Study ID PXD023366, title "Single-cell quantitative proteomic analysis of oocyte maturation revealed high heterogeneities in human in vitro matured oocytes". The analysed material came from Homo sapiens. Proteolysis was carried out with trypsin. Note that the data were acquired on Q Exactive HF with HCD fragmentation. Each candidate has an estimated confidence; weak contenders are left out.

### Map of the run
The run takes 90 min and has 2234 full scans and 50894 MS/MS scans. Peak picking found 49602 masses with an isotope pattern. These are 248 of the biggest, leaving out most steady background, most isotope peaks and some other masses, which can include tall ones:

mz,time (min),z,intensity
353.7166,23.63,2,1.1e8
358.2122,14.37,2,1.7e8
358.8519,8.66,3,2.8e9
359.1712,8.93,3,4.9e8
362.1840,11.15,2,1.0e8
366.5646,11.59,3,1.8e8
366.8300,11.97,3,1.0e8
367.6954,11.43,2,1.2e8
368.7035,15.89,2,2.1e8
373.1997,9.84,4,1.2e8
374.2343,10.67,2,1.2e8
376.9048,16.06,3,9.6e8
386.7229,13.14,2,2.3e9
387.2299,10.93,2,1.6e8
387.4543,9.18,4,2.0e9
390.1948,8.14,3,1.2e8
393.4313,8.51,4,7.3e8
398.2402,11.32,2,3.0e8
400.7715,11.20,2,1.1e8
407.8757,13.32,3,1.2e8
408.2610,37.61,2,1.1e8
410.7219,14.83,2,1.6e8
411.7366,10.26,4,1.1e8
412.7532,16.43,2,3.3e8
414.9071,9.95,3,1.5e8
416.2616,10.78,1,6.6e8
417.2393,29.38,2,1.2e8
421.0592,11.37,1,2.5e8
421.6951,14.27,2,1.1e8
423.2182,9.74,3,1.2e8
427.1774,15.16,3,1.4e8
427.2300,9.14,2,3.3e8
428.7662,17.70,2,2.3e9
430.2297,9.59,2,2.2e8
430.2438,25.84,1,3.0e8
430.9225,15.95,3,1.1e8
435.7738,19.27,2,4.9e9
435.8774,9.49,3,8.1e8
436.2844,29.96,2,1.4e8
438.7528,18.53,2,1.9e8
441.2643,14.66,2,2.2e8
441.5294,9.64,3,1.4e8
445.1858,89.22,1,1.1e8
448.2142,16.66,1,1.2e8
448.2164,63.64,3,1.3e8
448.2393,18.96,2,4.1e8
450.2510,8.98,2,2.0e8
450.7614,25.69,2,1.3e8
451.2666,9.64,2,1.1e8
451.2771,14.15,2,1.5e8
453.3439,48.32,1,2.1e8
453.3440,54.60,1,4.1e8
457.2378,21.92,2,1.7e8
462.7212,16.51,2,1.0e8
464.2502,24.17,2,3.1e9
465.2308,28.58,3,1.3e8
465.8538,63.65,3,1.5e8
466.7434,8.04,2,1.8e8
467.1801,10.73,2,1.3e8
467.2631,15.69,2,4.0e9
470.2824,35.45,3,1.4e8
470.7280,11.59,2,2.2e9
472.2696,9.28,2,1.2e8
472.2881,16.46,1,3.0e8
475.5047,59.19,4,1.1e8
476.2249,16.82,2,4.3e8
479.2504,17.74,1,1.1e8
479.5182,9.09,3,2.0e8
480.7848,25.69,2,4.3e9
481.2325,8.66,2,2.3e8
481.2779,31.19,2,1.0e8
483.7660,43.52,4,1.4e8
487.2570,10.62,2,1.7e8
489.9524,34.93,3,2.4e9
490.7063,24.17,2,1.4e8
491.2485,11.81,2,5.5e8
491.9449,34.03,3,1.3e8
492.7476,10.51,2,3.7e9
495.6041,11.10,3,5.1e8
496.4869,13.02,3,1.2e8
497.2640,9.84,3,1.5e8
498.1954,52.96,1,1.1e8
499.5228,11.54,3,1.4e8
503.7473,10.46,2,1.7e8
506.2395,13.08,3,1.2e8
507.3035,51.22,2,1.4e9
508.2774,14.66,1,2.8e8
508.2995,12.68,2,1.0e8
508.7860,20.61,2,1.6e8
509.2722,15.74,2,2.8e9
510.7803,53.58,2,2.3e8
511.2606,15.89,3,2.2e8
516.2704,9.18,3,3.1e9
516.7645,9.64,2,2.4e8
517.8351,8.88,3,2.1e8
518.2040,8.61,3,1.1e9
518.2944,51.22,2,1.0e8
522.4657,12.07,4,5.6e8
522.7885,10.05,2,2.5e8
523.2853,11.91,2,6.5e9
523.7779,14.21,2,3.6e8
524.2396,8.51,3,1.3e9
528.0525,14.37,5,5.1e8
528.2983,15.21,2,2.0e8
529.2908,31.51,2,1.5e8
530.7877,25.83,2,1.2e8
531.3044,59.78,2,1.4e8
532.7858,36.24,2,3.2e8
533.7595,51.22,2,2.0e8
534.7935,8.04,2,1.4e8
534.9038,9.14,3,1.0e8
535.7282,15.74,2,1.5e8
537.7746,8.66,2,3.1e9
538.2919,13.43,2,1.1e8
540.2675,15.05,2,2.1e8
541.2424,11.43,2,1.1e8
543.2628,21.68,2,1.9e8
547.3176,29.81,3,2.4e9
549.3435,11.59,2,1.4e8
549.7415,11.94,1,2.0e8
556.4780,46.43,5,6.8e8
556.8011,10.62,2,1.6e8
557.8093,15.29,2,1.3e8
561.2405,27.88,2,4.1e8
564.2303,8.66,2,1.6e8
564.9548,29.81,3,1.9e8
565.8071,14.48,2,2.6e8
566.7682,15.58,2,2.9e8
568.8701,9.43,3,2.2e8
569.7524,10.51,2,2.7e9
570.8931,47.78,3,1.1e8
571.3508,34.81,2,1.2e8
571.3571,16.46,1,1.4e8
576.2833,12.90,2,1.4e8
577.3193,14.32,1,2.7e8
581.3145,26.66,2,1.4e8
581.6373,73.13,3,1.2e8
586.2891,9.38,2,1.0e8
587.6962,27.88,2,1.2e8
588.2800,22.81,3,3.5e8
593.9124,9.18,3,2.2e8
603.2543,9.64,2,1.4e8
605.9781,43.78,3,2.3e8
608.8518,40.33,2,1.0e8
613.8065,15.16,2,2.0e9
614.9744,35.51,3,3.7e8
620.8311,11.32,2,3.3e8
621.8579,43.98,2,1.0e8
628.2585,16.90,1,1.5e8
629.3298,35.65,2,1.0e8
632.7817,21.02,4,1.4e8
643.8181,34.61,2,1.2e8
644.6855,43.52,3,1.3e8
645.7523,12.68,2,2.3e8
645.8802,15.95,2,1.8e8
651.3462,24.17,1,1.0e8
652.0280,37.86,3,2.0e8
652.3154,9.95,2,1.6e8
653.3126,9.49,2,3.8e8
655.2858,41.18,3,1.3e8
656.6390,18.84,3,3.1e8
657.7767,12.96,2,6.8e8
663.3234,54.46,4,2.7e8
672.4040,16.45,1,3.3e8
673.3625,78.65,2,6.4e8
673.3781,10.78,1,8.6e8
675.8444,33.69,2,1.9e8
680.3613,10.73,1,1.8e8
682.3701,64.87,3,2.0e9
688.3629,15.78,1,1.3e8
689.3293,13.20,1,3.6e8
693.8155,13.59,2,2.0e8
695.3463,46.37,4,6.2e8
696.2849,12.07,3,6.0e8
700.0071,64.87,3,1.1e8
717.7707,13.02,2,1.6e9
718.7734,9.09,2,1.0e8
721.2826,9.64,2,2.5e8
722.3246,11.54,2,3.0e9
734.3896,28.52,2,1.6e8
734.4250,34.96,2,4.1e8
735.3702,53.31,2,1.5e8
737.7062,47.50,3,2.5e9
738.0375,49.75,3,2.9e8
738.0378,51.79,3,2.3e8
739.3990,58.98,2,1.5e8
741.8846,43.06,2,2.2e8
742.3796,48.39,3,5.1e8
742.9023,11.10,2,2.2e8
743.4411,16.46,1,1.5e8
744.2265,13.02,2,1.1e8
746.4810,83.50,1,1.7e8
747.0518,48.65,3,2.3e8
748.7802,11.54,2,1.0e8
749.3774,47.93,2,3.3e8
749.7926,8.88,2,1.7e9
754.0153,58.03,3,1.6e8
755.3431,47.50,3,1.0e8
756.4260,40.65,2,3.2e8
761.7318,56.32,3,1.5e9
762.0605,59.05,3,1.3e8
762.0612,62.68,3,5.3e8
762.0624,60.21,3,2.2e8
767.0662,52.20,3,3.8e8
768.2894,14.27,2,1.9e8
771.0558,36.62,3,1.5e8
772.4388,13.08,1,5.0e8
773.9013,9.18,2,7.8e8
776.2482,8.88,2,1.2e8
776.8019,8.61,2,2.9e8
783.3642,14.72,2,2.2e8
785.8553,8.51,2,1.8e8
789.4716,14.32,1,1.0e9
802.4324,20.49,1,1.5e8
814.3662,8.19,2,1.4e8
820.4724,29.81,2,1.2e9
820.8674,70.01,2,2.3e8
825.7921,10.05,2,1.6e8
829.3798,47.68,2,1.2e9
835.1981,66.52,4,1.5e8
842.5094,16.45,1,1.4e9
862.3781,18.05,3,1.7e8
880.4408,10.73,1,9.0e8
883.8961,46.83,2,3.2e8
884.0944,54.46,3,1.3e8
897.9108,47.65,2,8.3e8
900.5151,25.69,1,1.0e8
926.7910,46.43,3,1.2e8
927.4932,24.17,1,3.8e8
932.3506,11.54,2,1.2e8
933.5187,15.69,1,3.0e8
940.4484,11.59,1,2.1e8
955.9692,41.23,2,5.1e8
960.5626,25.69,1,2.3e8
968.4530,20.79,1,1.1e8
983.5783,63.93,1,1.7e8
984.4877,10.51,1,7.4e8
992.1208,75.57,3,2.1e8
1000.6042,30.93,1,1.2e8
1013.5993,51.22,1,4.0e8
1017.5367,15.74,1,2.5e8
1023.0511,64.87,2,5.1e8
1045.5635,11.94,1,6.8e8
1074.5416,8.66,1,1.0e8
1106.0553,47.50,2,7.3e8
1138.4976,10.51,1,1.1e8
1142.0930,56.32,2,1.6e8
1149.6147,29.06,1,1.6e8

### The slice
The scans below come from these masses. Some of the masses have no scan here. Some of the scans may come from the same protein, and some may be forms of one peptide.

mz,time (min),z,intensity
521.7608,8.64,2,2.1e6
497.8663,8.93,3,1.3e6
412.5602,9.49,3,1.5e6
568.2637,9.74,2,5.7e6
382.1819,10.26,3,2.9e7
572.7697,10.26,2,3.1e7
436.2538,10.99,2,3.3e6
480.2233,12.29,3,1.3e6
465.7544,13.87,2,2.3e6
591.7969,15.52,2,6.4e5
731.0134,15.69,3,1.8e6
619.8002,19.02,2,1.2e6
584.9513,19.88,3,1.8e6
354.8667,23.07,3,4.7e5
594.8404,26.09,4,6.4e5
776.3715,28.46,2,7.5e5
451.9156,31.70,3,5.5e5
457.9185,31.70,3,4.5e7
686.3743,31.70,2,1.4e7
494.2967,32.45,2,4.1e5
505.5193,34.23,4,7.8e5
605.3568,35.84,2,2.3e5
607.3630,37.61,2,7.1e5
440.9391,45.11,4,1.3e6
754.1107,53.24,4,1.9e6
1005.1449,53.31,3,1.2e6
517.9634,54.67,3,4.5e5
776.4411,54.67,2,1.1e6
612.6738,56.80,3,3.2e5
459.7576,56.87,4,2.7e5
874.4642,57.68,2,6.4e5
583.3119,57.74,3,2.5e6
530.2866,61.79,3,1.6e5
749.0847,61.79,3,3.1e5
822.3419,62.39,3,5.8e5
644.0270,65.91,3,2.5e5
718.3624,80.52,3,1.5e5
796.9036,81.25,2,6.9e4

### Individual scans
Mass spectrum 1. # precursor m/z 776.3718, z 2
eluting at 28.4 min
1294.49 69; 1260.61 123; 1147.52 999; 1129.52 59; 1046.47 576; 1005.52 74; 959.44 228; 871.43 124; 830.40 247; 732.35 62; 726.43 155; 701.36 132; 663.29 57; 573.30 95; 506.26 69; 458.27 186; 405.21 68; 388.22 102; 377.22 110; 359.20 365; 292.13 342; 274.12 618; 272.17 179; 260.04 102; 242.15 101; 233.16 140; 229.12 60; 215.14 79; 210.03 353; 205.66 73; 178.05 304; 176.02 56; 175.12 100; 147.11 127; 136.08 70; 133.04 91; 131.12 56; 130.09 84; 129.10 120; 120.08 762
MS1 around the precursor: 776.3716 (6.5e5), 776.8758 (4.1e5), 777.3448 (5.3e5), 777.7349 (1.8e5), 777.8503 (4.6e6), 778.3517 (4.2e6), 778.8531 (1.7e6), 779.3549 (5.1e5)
Proposed peptide: GSFITSEEQDVSPR (0.99)
Protein: Alpha-methylacyl-CoA racemase (AMACR, Q9UHK6)
Peak assignments:
mz,ion
120.08,imm F
175.12,y1
215.14,internal-IT
272.17,y2
274.12,b3-H2O
292.13,b3
359.20,y3
377.22,a4
405.21,b4
458.27,y4
506.26,b5
573.30,y5
701.36,y6
830.40,y7
959.44,y8
1046.47,y9
1129.52,y10-H2O
1147.52,y10
1260.61,y11

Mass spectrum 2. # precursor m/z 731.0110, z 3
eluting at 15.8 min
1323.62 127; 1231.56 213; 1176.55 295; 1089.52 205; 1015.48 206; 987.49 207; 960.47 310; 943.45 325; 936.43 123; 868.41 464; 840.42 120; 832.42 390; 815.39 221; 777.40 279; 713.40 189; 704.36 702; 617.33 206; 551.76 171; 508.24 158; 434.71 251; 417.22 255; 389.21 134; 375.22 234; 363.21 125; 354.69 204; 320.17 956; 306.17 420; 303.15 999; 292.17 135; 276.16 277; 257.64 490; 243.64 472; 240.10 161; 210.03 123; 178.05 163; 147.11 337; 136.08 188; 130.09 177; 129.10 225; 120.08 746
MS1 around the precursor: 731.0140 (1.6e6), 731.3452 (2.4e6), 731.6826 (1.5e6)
Proposed peptide: YRPPPPC[Carbamidomethyl]FSEQQSNQVEK (0.99)
Protein: Protein PAT1 homolog 2 (PATL2, C9JE40)
Peak assignments:
mz,ion
120.08,imm F
129.10,y1-H2O
130.09,y1-NH3
136.08,imm Y
147.11,y1
257.64,b4^2
276.16,y2
303.15,b2-NH3
306.17,b5^2
320.17,b2
354.69,b6^2
375.22,y3
417.22,b3
434.71,b7^2
508.24,b8^2
551.76,b9^2
617.33,y5
704.36,y6
815.39,y7-NH3
832.42,y7
840.42,a7
868.41,b7
936.43,y16^2
943.45,y8-NH3
960.47,y8
987.49,a8
1015.48,b8
1089.52,y9
1176.55,y10
1231.56,b10
1323.62,y11

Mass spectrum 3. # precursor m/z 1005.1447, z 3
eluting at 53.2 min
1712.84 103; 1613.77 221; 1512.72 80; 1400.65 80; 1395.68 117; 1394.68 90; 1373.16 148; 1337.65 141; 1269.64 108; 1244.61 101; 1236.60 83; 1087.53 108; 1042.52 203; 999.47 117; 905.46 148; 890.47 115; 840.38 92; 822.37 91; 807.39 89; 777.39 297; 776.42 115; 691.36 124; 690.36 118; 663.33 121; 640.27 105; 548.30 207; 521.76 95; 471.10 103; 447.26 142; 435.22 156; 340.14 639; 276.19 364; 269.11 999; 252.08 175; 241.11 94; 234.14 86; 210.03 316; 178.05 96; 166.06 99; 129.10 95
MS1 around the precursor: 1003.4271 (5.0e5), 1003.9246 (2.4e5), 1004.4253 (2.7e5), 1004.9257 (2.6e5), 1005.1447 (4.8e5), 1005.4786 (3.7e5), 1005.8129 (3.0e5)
Proposed peptide: MHAWNSIC[Carbamidomethyl]STLVTNENLHELDLSNSK (0.99)
Protein: NACHT, LRR and PYD domains-containing protein 13 (NLRP13, Q86W25)
Peak assignments:
mz,ion
129.10,y1-H2O
234.14,y2
241.11,a2
269.11,b2
340.14,b3
435.22,y4
521.76,y9^2
548.30,y5
640.27,b5
663.33,y6
776.42,y7
807.39,y14^2
822.37,b7-H2O
840.38,b7
905.46,y8
999.47,precursor-NH3^3
1042.52,y9
1087.53,y19^2
1244.61,y22^2
1269.64,y11
1337.65,y23^2
1373.16,y24^2
1400.65,b12
1512.72,y13
1613.77,y14
1712.84,y15

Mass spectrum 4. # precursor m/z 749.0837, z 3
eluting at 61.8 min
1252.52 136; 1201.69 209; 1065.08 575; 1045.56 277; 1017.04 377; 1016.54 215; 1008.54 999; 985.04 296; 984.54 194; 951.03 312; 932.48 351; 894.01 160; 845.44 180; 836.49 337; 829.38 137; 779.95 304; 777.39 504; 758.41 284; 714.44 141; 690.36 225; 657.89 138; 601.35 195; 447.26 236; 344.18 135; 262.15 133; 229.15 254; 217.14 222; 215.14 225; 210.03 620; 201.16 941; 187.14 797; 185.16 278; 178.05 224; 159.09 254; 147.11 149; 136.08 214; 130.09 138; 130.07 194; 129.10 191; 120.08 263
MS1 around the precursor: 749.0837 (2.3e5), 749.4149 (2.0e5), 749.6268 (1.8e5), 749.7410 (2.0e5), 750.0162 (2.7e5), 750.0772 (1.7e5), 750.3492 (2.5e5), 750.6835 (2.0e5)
Proposed peptide: QVEAMEKLINLTDILKQEK isolated at M+2 (0.65)
Protein: Phosphatidylinositol 4,5-bisphosphate 3-kinase catalytic subunit alpha isoform (PIK3CA, P42336), if the peptide is right
Peak assignments:
mz,ion
129.10,y1-H2O
130.09,y1-NH3
147.11,y1
601.35,y10^2
657.89,y11^2
714.44,y12^2
984.54,b17^2
985.04,b17^2 M+1
1008.54,y17^2
1201.69,y10

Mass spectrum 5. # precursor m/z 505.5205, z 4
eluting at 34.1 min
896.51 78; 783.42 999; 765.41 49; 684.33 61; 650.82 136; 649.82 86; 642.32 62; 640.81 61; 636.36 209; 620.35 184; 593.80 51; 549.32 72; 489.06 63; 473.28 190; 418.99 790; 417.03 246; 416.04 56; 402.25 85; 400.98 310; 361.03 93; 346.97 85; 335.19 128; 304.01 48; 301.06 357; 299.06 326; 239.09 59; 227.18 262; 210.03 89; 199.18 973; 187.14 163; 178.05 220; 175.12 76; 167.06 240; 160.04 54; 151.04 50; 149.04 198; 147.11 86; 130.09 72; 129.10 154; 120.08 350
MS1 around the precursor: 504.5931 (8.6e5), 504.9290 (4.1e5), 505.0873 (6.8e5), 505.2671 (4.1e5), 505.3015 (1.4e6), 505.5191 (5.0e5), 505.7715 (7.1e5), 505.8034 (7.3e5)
Proposed peptide: ADIIHGSLHQNNVFALNR (0.90)
Protein: Serine/threonine-protein kinase 31 (STK31, Q9BXU1)
Peak assignments:
mz,ion
120.08,imm F
175.12,y1
402.25,y3
473.28,y4
593.80,b11^2
620.35,y5
642.32,b12-NH3^2
650.82,b12^2
Another precursor seems to contribute: LIFSTITSK/2 at m/z 505.30, with y1 147.11, b2 227.18, y3 335.19, y5 549.32, y6 636.36, y7 783.42, y8 896.51

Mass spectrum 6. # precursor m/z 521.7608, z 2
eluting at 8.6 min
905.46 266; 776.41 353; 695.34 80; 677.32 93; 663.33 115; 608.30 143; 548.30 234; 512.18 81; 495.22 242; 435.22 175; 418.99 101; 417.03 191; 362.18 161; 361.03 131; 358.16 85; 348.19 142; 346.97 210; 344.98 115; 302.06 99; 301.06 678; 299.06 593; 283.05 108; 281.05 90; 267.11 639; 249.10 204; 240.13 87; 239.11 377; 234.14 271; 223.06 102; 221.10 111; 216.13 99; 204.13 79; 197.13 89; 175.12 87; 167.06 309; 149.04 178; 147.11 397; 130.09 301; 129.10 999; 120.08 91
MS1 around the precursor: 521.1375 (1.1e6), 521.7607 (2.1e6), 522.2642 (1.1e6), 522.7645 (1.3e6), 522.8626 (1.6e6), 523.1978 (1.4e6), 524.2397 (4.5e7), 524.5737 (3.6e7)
Relative to scan 3, the neutral mass is about 1970.91 Da lighter. Shared peaks include scan 3's y2, y4, y5, y6, y7 and y8.
Proposed peptide: HELDLSNSK (0.99)
Protein: NACHT, LRR and PYD domains-containing protein 13 (NLRP13, Q86W25)
Peak assignments:
mz,ion
129.10,y1-H2O
130.09,y1-NH3
147.11,y1
216.13,y2-H2O
234.14,y2
239.11,a2
249.10,b2-H2O
267.11,b2
348.19,y3
358.16,internal-ELD
362.18,b3-H2O
435.22,y4
495.22,b4
548.30,y5
608.30,b5
663.33,y6
677.32,b6-H2O
695.34,b6
776.41,y7
905.46,y8

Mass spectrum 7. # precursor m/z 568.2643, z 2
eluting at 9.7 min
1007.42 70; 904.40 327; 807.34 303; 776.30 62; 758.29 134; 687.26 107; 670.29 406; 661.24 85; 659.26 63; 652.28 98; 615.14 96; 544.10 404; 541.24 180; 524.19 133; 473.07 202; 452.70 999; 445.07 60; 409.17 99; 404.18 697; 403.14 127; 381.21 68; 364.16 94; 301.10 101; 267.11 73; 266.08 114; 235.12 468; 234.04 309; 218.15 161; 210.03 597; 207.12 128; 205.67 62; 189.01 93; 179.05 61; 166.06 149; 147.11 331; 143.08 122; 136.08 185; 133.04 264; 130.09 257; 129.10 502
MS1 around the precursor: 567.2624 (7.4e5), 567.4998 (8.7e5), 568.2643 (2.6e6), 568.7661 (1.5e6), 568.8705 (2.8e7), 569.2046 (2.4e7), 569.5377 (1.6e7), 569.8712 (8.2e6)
Proposed peptide: KNETLFHSC[Carbamidomethyl] (0.75)
Protein: NACHT, LRR and PYD domains-containing protein 13 (NLRP13, Q86W25), if the peptide is right
Peak assignments:
mz,ion
133.04,imm C(cam)
179.05,y1
266.08,y2
403.14,y3
1007.42,y8

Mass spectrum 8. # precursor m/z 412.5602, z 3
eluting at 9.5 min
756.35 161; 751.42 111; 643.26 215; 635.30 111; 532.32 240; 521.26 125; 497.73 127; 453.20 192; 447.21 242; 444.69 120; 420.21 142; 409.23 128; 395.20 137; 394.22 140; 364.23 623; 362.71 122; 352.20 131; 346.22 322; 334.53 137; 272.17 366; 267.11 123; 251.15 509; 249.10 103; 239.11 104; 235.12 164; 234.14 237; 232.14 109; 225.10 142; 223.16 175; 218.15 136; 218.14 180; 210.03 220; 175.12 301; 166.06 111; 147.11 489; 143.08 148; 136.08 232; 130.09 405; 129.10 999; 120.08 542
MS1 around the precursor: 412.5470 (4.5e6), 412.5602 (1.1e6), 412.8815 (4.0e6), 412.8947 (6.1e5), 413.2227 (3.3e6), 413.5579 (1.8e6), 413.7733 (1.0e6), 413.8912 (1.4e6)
Proposed peptide: FSHLTQLHPR (0.90)
Protein: Protein PAT1 homolog 2 (PATL2, C9JE40)
Peak assignments:
mz,ion
120.08,imm F
175.12,y1
272.17,y2
334.53,y8^3
409.23,y3
751.42,y6

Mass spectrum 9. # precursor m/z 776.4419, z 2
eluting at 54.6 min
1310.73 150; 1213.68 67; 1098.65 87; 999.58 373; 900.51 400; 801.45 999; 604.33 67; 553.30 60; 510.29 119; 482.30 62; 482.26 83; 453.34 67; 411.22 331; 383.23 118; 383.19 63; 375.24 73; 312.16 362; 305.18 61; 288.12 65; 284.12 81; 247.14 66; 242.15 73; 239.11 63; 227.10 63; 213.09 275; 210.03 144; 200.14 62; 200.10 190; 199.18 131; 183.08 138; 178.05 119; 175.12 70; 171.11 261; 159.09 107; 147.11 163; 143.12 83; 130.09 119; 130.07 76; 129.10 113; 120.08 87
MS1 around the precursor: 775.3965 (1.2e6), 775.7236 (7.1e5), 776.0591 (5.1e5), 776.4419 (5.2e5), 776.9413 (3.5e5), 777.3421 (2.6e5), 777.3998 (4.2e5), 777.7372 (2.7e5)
Proposed peptide: VAAPDVVVPTLDTVR (0.99)
Protein: Cytoplasmic dynein 1 heavy chain 1 (DYNC1H1, Q14204)
Peak assignments:
mz,ion
143.12,a2
171.11,b2
175.12,y1
213.09,internal-PD
242.15,b3
284.12,internal-APD
312.16,internal-PDV
375.24,y3
383.19,internal-APDV
411.22,internal-PDVV
510.29,internal-PDVVV
553.30,b6
801.45,y7
900.51,y8
999.58,y9
1098.65,y10
1213.68,y11
1310.73,y12

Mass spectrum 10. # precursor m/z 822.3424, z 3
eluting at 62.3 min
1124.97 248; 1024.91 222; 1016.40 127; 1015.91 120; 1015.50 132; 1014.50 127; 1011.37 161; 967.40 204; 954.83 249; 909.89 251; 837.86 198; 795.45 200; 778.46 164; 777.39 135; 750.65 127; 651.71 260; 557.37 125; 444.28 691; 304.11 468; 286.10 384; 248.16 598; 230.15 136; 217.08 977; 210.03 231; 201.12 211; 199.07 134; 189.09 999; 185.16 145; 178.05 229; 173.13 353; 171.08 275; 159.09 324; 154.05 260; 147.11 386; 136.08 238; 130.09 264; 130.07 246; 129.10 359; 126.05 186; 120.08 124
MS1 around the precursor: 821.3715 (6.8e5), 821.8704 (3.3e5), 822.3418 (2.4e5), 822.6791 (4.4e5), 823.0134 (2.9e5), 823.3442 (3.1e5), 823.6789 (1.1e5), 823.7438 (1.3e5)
Proposed peptide: SESLDDGSPC[Carbamidomethyl]TDWYQELPVTK with a calcium ion in place of two protons (+37.947 Da); the site is not settled (0.90)
Protein: NACHT, LRR and PYD domains-containing protein 13 (NLRP13, Q86W25)
Peak assignments:
mz,ion
129.10,y1-H2O
130.09,y1-NH3
136.08,imm Y
147.11,y1
159.09,imm W
173.13,internal-SL-CO
189.09,a2
199.07,b2-H2O
201.12,internal-SL
217.08,b2
230.15,y2-H2O
248.16,y2
286.10,b3-H2O
304.11,b3
444.28,y4
557.37,y5
837.86,y13^2
909.89,y15^2
967.40,y16^2
1015.91,y17-H2O^2
1016.40,y17-NH3^2
1024.91,y17^2
1124.97,y19^2

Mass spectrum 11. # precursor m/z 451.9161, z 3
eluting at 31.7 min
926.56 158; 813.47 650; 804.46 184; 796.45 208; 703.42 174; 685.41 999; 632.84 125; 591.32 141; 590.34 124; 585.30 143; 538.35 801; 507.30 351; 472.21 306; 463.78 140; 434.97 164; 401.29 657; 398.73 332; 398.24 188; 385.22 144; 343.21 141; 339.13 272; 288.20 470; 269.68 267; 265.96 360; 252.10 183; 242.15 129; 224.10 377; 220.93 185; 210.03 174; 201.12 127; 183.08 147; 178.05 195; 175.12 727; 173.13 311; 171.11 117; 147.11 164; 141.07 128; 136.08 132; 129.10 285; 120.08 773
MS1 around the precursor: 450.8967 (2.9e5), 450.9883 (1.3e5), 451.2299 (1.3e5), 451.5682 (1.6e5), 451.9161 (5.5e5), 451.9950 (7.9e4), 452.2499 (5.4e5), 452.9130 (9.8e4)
Proposed peptide: AE[Dehydrated]SASLQFHILR (0.85)
Protein: NACHT, LRR and PYD domains-containing protein 13 (NLRP13, Q86W25)
Peak assignments:
mz,ion
120.08,imm F
173.13,internal-SL-CO
175.12,y1
183.08,b2
201.12,internal-SL
242.15,internal-LQ
252.10,b3-H2O
269.68,y4^2
288.20,y2
343.21,y5^2
398.73,y6-NH3^2
401.29,y3
463.78,y7^2
507.30,y8^2
538.35,y4
632.84,y11-H2O^2
685.41,y5
796.45,y6-NH3
813.47,y6
926.56,y7

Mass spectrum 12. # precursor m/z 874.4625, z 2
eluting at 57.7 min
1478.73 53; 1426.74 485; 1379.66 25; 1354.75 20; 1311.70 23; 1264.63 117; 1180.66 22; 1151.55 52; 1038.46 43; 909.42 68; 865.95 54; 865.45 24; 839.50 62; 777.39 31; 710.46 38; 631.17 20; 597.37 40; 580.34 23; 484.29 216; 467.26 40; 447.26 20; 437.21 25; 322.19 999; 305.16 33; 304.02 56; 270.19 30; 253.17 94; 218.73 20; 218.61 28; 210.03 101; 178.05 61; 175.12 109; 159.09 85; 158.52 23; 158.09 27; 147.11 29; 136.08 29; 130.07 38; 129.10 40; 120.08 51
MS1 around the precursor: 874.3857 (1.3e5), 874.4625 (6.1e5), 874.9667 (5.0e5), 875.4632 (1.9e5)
Proposed peptide: IRVDIIENQVMDFR (0.99)
Protein: Glutathione S-transferase Mu 3 (GSTM3, P21266)
Peak assignments:
mz,ion
120.08,imm F
158.09,y1-NH3
175.12,y1
253.17,b2-NH3
270.19,b2
305.16,y2-NH3
322.19,y2
437.21,y3
467.26,b4-NH3
484.29,b4
580.34,b5-NH3
597.37,b5
710.46,b6
839.50,b7
865.45,precursor-H2O^2
865.95,precursor-NH3^2
909.42,y7
1038.46,y8
1151.55,y9
1180.66,b10
1264.63,y10
1311.70,b11
1379.66,y11
1426.74,b12
1478.73,y12

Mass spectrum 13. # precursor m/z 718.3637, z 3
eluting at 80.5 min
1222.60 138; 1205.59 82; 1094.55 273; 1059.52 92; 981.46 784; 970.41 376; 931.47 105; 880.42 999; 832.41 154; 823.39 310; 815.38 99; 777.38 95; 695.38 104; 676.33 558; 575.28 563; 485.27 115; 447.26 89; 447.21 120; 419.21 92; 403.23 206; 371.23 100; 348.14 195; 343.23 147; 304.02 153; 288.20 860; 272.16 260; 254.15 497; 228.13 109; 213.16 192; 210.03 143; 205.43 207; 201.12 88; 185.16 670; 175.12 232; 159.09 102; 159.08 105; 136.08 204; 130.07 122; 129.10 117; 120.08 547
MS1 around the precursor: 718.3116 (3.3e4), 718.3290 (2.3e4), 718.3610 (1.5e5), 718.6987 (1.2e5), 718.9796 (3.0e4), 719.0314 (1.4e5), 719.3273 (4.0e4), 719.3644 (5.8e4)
Proposed peptide: ASLVNPCFVQITGFTGDDLR (0.99)
Protein: NACHT, LRR and PYD domains-containing protein 13 (NLRP13, Q86W25)
Peak assignments:
mz,ion
120.08,imm F
159.08,b2
175.12,y1
185.16,internal-LV-CO
201.12,internal-SL
213.16,internal-LV
228.13,internal-VQ
254.15,b3-H2O
272.16,b3
288.20,y2
343.23,a4
348.14,internal-PCF
371.23,b4
403.23,y3
447.21,internal-PCFV
485.27,b5
575.28,y5
676.33,y6
815.38,b8-NH3
823.39,y7
832.41,b8
880.42,y8
931.47,b9
981.46,y9
1059.52,b10
1094.55,y10
1205.59,y11-NH3
1222.60,y11

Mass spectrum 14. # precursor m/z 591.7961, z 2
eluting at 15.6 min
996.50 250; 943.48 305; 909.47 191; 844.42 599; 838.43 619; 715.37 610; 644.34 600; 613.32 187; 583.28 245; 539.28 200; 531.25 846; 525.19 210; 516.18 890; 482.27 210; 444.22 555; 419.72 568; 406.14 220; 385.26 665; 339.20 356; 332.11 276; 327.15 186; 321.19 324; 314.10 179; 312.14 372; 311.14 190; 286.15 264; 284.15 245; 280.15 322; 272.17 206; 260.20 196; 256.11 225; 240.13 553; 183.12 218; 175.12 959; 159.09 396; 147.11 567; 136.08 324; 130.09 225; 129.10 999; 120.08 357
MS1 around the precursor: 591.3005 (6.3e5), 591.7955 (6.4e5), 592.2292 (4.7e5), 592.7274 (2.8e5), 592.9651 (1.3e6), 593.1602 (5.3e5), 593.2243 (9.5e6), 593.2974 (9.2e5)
Proposed peptide: WSAPQGHFPR (0.99)
Protein: NACHT, LRR and PYD domains-containing protein 13 (NLRP13, Q86W25)
Peak assignments:
mz,ion
120.08,imm F
159.09,imm W
175.12,y1
256.11,b2-H2O
272.17,y2
327.15,b3-H2O
419.72,y7^2
583.28,precursor-NH3^2
613.32,y5
838.43,y7
909.47,y8
996.50,y9

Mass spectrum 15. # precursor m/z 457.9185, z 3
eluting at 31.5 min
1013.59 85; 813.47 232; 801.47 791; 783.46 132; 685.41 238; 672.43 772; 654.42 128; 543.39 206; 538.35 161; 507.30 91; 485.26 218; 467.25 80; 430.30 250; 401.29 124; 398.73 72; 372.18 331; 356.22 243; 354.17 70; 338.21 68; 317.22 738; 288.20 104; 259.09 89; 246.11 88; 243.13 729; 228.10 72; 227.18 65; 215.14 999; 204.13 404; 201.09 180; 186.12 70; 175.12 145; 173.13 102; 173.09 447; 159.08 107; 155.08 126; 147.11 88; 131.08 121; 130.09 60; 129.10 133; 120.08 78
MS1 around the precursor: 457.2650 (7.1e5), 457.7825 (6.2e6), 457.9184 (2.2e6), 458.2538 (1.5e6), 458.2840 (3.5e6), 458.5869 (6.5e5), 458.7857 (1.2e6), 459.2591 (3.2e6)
Compared with scan 11, the neutral mass is about 18.01 Da heavier. Shared peaks include that scan's y1, y2, y3, y4, y5, y6 and y8^2. Shifted by that mass: that scan's b2 to 201.09.
Proposed peptide: AESASLQFHILR (0.99)
Protein: NACHT, LRR and PYD domains-containing protein 13 (NLRP13, Q86W25)
Peak assignments:
mz,ion
120.08,imm F
173.09,a2
175.12,y1
201.09,b2
228.10,internal-SAS-H2O
246.11,internal-SAS
288.20,y2
398.73,y6-NH3^2
401.29,y3
507.30,y8^2
538.35,y4
685.41,y5
813.47,y6
1013.59,y8
Another precursor seems to contribute: IEELILGK/2 at m/z 457.78, with y1 147.11, y2 204.13, b2 243.13, y3 317.22, b3 372.18, y4 430.30, b4 485.26, y5 543.39, y6 672.43, y7 801.47

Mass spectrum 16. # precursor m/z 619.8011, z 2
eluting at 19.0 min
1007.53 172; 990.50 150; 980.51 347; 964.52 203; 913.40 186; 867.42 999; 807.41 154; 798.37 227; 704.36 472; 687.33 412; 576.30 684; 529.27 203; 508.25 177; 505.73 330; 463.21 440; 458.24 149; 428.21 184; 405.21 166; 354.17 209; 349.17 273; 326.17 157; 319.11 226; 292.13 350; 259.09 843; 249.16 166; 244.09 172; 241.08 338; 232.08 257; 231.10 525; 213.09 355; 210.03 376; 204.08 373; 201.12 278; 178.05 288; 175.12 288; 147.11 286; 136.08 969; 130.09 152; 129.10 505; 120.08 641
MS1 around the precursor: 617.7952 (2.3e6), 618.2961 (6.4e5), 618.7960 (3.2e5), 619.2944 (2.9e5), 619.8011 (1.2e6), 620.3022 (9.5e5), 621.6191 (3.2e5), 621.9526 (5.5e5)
Proposed peptide: EEIYQLNSDK (0.99)
Protein: Alpha-methylacyl-CoA racemase (AMACR, Q9UHK6)
Peak assignments:
mz,ion
129.10,y1-H2O
130.09,y1-NH3
136.08,imm Y
147.11,y1
231.10,a2
241.08,b2-H2O
259.09,b2
292.13,internal-YQ
349.17,y3
354.17,b3-H2O
405.21,internal-IYQ
463.21,y4
576.30,y5
687.33,y6-NH3
704.36,y6
867.42,y7
980.51,y8

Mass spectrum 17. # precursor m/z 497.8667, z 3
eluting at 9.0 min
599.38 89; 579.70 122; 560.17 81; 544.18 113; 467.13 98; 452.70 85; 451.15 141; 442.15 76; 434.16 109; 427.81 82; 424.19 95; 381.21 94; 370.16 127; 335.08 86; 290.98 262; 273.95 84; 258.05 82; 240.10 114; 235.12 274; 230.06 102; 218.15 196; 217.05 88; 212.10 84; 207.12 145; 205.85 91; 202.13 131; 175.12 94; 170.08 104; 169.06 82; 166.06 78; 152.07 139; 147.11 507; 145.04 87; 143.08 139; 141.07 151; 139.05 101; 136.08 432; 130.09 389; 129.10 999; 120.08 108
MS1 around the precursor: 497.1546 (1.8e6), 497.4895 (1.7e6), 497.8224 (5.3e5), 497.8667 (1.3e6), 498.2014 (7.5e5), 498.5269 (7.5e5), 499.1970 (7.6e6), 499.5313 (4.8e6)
Proposed peptide: no reliable match

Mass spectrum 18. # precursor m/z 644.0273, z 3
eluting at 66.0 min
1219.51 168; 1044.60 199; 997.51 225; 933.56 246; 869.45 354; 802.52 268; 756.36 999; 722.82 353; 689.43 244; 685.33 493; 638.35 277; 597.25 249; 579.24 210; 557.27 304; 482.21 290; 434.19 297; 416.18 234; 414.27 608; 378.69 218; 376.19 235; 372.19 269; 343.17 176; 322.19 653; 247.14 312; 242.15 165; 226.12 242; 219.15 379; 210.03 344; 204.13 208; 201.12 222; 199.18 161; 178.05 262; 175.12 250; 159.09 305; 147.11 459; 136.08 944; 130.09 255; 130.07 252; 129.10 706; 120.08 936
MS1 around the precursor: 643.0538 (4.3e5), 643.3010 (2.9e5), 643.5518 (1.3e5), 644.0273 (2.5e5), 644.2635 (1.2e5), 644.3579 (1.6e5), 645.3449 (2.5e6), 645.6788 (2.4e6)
Proposed peptide: RDVADQALQMLFKPLGK (0.99)
Protein: Protein PAT1 homolog 2 (PATL2, C9JE40)
Peak assignments:
mz,ion
120.08,imm F
129.10,y1-H2O
130.09,y1-NH3
147.11,y1
204.13,y2
242.15,internal-LQ
343.17,b6^2
378.69,b7^2
414.27,y4
557.27,b5
638.35,precursor-NH3^3
685.33,b6
689.43,y6
756.36,b7
802.52,y7
869.45,b8
933.56,y8
997.51,b9
1044.60,y9-NH3

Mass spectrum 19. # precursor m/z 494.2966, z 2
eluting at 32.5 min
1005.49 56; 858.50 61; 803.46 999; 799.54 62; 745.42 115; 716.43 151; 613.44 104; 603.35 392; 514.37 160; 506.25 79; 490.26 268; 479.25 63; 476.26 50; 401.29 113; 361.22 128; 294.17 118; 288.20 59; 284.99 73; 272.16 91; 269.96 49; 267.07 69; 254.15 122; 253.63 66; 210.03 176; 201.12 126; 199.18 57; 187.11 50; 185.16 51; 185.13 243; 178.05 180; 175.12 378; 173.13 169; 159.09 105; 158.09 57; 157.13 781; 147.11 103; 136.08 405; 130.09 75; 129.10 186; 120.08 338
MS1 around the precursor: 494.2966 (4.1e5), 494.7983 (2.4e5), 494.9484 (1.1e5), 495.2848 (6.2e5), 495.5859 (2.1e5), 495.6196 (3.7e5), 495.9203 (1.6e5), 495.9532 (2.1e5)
Proposed peptide: AISLIESVR (0.99)
Protein: Cytoplasmic dynein 1 heavy chain 1 (DYNC1H1, Q14204)
Peak assignments:
mz,ion
157.13,a2
158.09,y1-NH3
173.13,internal-IS-CO
175.12,y1
185.13,b2
187.11,internal-SV
201.12,internal-IS
254.15,b3-H2O
272.16,b3
361.22,y3
490.26,y4
603.35,y5
716.43,y6
803.46,y7

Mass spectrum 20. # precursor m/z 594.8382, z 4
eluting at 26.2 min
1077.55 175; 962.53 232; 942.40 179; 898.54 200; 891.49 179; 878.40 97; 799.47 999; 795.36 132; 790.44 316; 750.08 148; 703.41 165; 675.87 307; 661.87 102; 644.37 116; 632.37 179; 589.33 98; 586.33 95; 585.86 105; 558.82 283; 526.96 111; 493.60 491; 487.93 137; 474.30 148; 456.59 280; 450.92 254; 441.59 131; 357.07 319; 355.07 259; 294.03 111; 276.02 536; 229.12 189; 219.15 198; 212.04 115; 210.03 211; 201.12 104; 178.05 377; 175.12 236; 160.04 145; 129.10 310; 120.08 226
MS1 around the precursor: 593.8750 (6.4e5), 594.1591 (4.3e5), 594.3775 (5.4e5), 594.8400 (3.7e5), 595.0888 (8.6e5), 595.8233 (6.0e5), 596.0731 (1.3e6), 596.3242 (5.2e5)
Proposed peptide: KGQGRPGPLAPGPHQVPLDLVSR (0.90)
Protein: Interleukin-17B (IL17B, Q9UHF5)
Peak assignments:
mz,ion
175.12,y1
450.92,b14^3
474.30,y4
493.60,b15^3
558.82,b12^2
589.33,y5
675.87,b14^2
750.08,y22^3
799.47,y7
898.54,y8
Another precursor seems to contribute: IDATSASVLASR/2 at m/z 595.82, with b2 229.12, y6 632.37, y7 703.41, y8 790.44, y9 891.49, y10 962.53, y11 1077.55

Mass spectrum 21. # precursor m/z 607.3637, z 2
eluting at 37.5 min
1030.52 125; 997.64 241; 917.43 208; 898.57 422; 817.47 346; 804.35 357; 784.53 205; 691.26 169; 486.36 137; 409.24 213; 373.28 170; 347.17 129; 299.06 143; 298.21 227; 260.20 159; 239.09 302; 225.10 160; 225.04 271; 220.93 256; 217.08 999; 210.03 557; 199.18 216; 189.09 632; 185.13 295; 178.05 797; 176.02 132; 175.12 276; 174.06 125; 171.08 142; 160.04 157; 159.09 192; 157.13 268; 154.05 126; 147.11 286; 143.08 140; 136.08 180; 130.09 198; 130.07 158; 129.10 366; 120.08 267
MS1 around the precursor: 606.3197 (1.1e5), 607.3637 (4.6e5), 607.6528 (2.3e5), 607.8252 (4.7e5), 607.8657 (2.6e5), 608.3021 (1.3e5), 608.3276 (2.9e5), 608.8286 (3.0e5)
Proposed peptide: SEVNGQIILLK (0.99)
Protein: Serine/threonine-protein kinase 31 (STK31, Q9BXU1)
Peak assignments:
mz,ion
129.10,y1-H2O
130.09,y1-NH3
147.11,y1
189.09,a2
217.08,b2
260.20,y2
373.28,y3
486.36,y4
784.53,y7
898.57,y8
997.64,y9

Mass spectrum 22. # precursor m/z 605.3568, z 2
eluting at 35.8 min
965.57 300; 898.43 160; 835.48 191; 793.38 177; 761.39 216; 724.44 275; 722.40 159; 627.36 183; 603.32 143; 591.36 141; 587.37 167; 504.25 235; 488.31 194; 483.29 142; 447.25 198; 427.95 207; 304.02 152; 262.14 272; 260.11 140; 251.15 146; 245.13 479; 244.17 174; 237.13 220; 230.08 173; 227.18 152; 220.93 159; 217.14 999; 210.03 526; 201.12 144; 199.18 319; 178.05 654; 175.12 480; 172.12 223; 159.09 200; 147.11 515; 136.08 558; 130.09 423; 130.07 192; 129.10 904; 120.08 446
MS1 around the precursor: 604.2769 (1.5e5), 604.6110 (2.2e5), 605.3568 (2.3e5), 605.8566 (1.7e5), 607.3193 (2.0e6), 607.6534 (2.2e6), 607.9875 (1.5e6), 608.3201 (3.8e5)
Proposed peptide: MLLQHVLLDK (0.99)
Protein: NACHT, LRR and PYD domains-containing protein 13 (NLRP13, Q86W25)
Peak assignments:
mz,ion
129.10,y1-H2O
130.09,y1-NH3
147.11,y1
217.14,a2
245.13,b2
262.14,y2
483.29,y8^2
488.31,y4
587.37,y5
722.40,b6
724.44,y6
835.48,b7
965.57,y8

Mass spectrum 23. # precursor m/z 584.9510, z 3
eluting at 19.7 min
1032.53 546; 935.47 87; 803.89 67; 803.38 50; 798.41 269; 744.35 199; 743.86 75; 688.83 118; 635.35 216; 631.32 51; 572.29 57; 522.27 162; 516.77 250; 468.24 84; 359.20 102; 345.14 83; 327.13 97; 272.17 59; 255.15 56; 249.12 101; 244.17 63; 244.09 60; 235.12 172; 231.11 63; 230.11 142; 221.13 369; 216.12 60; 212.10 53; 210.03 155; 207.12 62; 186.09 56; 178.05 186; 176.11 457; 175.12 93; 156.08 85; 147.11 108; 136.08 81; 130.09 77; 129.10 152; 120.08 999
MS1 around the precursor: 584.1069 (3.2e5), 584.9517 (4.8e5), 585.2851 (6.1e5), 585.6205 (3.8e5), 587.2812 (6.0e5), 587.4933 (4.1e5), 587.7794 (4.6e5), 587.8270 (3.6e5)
Proposed peptide: FTQDTQPHYIYSPR (0.99)
Protein: Cytoplasmic dynein 1 heavy chain 1 (DYNC1H1, Q14204)
Peak assignments:
mz,ion
120.08,imm F
136.08,imm Y
175.12,y1
207.12,internal-PH-CO
212.10,internal-TQ-H2O
221.13,a2
230.11,internal-TQ
231.11,b2-H2O
235.12,internal-PH
244.09,internal-QD
249.12,b2
255.15,y2-NH3
272.17,y2
327.13,internal-TQD-H2O
345.14,internal-TQD
359.20,y3
468.24,y7^2
516.77,y8^2
522.27,y4
572.29,y9-NH3^2
631.32,y10^2
635.35,y5
688.83,y11^2
743.86,y12-H2O^2
744.35,y12-NH3^2
798.41,y6
803.38,y13^2
803.89,y13^2 M+1
935.47,y7
1032.53,y8

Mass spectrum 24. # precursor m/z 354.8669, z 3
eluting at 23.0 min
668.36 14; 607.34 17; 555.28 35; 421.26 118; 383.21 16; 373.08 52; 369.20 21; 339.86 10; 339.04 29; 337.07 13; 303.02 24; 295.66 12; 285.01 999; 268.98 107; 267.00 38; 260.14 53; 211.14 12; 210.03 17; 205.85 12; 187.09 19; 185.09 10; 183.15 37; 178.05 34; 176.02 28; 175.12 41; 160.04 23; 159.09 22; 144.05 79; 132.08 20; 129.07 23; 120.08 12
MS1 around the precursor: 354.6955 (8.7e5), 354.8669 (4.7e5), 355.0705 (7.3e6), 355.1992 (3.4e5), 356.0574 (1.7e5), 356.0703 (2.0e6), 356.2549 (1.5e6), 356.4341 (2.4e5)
Proposed peptide: SPIPLWGHR (0.90)
Protein: Serine/threonine-protein kinase 31 (STK31, Q9BXU1)
Peak assignments:
mz,ion
159.09,imm W
175.12,y1
185.09,b2
369.20,y3
383.21,y6^2
555.28,y4
668.36,y5

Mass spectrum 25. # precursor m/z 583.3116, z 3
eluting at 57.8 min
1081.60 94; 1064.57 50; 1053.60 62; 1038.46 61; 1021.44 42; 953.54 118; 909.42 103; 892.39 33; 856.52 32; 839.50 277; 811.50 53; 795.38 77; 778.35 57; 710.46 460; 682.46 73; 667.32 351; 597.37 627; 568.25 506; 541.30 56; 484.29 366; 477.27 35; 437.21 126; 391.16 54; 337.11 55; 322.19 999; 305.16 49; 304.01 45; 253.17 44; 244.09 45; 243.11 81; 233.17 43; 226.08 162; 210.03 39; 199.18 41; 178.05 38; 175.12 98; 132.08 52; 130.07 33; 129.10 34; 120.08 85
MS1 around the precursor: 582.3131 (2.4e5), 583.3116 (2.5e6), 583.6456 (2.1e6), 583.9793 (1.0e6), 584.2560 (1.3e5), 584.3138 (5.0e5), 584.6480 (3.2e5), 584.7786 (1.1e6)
The same neutral mass as scan 12, in a different charge state and at about the same time. Recurring here: scan 12's b5, b6, b7, y1, y2, y3, y7 and y8.
Proposed peptide: IRVDIIENQVMDFR (0.99)
Protein: Glutathione S-transferase Mu 3 (GSTM3, P21266)
Peak assignments:
mz,ion
120.08,imm F
175.12,y1
226.08,internal-EN-H2O
243.11,internal-NQ
244.09,internal-EN
253.17,b2-NH3
305.16,y2-NH3
322.19,y2
437.21,y3
477.27,b8^2
484.29,b4
541.30,b9^2
568.25,y4
597.37,b5
667.32,y5
682.46,a6
710.46,b6
778.35,y6-NH3
795.38,y6
811.50,a7
839.50,b7
892.39,y7-NH3
909.42,y7
953.54,b8
1021.44,y8-NH3
1038.46,y8
1053.60,a9
1064.57,b9-NH3
1081.60,b9

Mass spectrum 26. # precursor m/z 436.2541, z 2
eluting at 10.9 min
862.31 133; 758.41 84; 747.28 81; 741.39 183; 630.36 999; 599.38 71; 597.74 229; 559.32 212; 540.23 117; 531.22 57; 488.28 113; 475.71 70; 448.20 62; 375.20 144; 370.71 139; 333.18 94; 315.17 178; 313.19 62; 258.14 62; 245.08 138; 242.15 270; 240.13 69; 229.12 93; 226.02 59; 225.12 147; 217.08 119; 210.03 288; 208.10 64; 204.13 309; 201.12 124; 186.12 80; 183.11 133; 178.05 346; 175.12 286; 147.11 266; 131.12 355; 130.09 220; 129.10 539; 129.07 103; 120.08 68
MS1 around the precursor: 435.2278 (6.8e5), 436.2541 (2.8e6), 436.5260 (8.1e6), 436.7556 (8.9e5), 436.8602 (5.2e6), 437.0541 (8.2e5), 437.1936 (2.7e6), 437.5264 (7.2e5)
Proposed peptide: LQAAGNAVK (0.85); else LQAALAER (0.05)
Different peptides fit this precursor.
Peak assignments, assuming the first:
mz,ion
129.10,y1-H2O
130.09,y1-NH3
147.11,y1
225.12,b2-NH3
242.15,b2
313.19,b3
488.28,y5
559.32,y6
630.36,y7
741.39,y8-NH3
758.41,y8

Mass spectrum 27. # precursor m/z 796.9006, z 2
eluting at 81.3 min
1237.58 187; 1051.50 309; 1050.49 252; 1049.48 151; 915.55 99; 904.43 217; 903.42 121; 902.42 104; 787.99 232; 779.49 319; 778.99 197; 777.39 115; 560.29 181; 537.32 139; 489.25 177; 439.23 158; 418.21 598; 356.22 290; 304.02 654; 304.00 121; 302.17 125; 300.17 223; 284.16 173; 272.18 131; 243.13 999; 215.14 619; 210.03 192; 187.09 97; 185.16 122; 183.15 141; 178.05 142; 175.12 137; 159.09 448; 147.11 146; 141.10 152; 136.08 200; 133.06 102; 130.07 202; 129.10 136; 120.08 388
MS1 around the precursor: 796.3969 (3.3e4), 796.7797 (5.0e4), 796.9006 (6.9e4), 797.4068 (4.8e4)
Proposed peptide: LELWFCQLAAPACK (0.99)
Protein: NACHT, LRR and PYD domains-containing protein 13 (NLRP13, Q86W25)
Peak assignments:
mz,ion
120.08,imm F
129.10,y1-H2O
147.11,y1
159.09,imm W
215.14,a2
243.13,b2
272.18,internal-LW-CO
300.17,internal-LW
356.22,b3
418.21,y4
489.25,y5
560.29,y6
902.42,b7-H2O
904.43,y9
1051.50,y10
1237.58,y11

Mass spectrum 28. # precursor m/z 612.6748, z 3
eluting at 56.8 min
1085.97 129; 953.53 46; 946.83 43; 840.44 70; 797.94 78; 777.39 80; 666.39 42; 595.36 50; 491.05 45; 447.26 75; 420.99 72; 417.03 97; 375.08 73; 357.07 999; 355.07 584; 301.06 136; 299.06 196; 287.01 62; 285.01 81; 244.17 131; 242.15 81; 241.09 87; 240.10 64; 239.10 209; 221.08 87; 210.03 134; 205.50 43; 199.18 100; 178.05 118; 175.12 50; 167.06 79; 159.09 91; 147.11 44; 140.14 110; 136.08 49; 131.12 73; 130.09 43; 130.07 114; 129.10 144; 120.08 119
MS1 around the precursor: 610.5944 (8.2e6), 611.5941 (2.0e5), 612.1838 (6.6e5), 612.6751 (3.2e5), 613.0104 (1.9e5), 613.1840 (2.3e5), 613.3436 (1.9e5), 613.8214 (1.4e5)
Proposed peptide: LQDDGIKLLCAALTHPK (0.90)
Protein: NACHT, LRR and PYD domains-containing protein 13 (NLRP13, Q86W25)
Peak assignments:
mz,ion
129.10,y1-H2O
130.09,y1-NH3
147.11,y1
242.15,b2
244.17,y2
595.36,y5
666.39,y6
797.94,y15^2
840.44,y8
953.53,y9

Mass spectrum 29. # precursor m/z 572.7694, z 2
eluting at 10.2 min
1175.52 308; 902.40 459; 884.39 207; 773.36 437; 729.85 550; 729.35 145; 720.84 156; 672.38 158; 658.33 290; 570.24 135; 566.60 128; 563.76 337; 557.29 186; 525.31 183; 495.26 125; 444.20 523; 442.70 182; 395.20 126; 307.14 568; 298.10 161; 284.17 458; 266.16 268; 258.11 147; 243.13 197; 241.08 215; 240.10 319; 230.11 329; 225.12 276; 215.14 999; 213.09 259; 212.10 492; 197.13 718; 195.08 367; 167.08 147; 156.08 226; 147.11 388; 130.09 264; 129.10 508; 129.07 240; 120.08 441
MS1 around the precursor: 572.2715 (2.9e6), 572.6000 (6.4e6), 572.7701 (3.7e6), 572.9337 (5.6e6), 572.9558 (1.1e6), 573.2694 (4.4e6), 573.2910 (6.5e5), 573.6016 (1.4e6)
Proposed peptide: ELEDTLHC[Carbamidomethyl]K (0.99)
Protein: NACHT, LRR and PYD domains-containing protein 13 (NLRP13, Q86W25)
Peak assignments:
mz,ion
129.10,y1-H2O
130.09,y1-NH3
147.11,y1
215.14,a2
225.12,b2-H2O
243.13,b2
298.10,internal-HC[Carbamidomethyl]
307.14,y2
442.70,y7-H2O^2
444.20,y3
557.29,y4
563.76,precursor-H2O^2
570.24,b5-H2O
658.33,y5
773.36,y6
884.39,y7-H2O
902.40,y7

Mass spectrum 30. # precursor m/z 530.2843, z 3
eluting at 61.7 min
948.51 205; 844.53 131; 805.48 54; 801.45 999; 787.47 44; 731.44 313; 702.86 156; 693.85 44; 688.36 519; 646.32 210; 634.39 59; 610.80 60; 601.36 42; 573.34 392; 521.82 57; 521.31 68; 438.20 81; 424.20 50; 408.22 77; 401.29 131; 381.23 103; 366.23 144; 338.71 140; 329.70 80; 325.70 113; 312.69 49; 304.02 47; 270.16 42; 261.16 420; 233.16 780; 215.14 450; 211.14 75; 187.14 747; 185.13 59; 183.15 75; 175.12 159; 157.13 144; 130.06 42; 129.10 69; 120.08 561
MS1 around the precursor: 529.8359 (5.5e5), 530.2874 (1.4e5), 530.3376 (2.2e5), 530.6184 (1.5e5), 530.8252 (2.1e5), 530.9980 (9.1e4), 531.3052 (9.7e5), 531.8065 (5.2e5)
Proposed peptide: ALIAGGGAPEIELALR and a calcium ion in place of two protons (+37.947 Da), position not fixed by the fragments (0.40)
Protein: T-complex protein 1 subunit delta (CCT4, P50991), if the peptide is right
Peak assignments:
mz,ion
157.13,a2
175.12,y1
185.13,b2
601.36,y5
610.80,y12^2
646.32,y13^2
693.85,y14-H2O^2
702.86,y14^2

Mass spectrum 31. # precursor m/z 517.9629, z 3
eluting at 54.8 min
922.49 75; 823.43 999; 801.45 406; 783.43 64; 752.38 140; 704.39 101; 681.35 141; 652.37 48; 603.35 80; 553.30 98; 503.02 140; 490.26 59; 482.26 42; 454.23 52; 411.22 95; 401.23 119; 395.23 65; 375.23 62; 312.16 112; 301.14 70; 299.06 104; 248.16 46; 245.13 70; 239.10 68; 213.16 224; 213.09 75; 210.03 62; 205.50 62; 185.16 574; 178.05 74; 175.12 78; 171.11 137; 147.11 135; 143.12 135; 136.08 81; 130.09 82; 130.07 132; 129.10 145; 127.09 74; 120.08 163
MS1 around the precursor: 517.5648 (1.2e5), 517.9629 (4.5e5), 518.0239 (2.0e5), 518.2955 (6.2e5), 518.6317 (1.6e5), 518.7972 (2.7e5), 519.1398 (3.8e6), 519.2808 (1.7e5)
The same neutral mass as scan 9, in a different charge state and at about the same time. Recurring here: that scan's b2, b6, y1, y3 and y7.
Proposed peptide: VAAPDVVVPTLDTVR (0.99)
Protein: Cytoplasmic dynein 1 heavy chain 1 (DYNC1H1, Q14204)
Peak assignments:
mz,ion
143.12,a2
171.11,b2
175.12,y1
312.16,internal-PDV
375.23,y3
401.23,y7^2
411.22,internal-PDVV
454.23,b5
490.26,y4
553.30,b6
603.35,y5
652.37,b7
704.39,y6
783.43,y7-H2O
801.45,y7

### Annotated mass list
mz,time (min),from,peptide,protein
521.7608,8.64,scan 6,HELDLSNSK,NLRP13
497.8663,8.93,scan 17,unlabelled,-
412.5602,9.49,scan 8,FSHLTQLHPR,PATL2
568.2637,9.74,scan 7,KNETLFHSC[Carbamidomethyl] (uncertain),"NLRP13, if the peptide is right"
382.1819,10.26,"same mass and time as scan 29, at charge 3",ELEDTLHC[Carbamidomethyl]K,NLRP13
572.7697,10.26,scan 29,ELEDTLHC[Carbamidomethyl]K,NLRP13
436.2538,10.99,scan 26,LQAAGNAVK,-
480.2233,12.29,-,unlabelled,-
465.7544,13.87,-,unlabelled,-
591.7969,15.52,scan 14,WSAPQGHFPR,NLRP13
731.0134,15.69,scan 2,YRPPPPC[Carbamidomethyl]FSEQQSNQVEK,PATL2
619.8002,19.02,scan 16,EEIYQLNSDK,AMACR
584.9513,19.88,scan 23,FTQDTQPHYIYSPR,DYNC1H1
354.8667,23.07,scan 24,SPIPLWGHR,STK31
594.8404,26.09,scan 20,KGQGRPGPLAPGPHQVPLDLVSR,IL17B
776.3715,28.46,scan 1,GSFITSEEQDVSPR,AMACR
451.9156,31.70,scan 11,AE[Dehydrated]SASLQFHILR,NLRP13
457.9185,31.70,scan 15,AESASLQFHILR,NLRP13
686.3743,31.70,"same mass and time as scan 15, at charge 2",AESASLQFHILR,NLRP13
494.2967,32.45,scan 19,AISLIESVR,DYNC1H1
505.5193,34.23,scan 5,ADIIHGSLHQNNVFALNR,STK31
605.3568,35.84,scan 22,MLLQHVLLDK,NLRP13
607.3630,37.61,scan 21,SEVNGQIILLK,STK31
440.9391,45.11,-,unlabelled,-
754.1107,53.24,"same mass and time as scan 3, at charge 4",MHAWNSIC[Carbamidomethyl]STLVTNENLHELDLSNSK,NLRP13
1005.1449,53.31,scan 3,MHAWNSIC[Carbamidomethyl]STLVTNENLHELDLSNSK,NLRP13
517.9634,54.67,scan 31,VAAPDVVVPTLDTVR,DYNC1H1
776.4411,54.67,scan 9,VAAPDVVVPTLDTVR,DYNC1H1
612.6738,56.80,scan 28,LQDDGIKLLCAALTHPK,NLRP13
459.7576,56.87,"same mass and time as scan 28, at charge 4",LQDDGIKLLCAALTHPK,NLRP13
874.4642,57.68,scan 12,IRVDIIENQVMDFR,GSTM3
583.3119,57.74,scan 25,IRVDIIENQVMDFR,GSTM3
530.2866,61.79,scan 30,"ALIAGGGAPEIELALR and a calcium ion in place of two protons (+37.947 Da), position not fixed by the fragments (only a guess)","CCT4, if the peptide is right"
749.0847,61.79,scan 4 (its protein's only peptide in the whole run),QVEAMEKLINLTDILKQEK isolated at M+2 (uncertain),"PIK3CA, if the peptide is right (rests on one peptide)"
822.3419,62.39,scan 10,SESLDDGSPC[Carbamidomethyl]TDWYQELPVTK with a calcium ion in place of two protons (+37.947 Da) (unlocalised),NLRP13
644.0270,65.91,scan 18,RDVADQALQMLFKPLGK,PATL2
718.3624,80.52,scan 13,ASLVNPCFVQITGFTGDDLR,NLRP13
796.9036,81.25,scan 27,LELWFCQLAAPACK,NLRP13

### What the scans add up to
- Scans 1 and 16: 2 peptides of Alpha-methylacyl-CoA racemase (AMACR, Q9UHK6). These scans cover residues 313-326 and 362-371 of its 382 residues.
- Scans 2, 8 and 18: 3 peptides of Protein PAT1 homolog 2 (PATL2, C9JE40). These scans cover residues 148-157, 324-341 and 403-419 of its 543 residues.
- Scans 3, 6, 10, 11, 13, 14, 15, 22, 27, 28 and 29: 10 peptides of NACHT, LRR and PYD domains-containing protein 13 (NLRP13, Q86W25). These scans cover residues 45-54, 323-343, 373-392, 568-577, 599-607, 626-637, 712-737, 850-866 and 872-885 of its 1043 residues. Scan 7 may belong here too.
- Scans 5, 21 and 24: 3 peptides of Serine/threonine-protein kinase 31 (STK31, Q9BXU1). These scans cover residues 238-246, 748-758 and 848-865 of its 1019 residues.
- Scans 9, 19, 23 and 31: 3 peptides of Cytoplasmic dynein 1 heavy chain 1 (DYNC1H1, Q14204). These scans cover residues 778-786, 2562-2576 and 2784-2797 of its 4646 residues.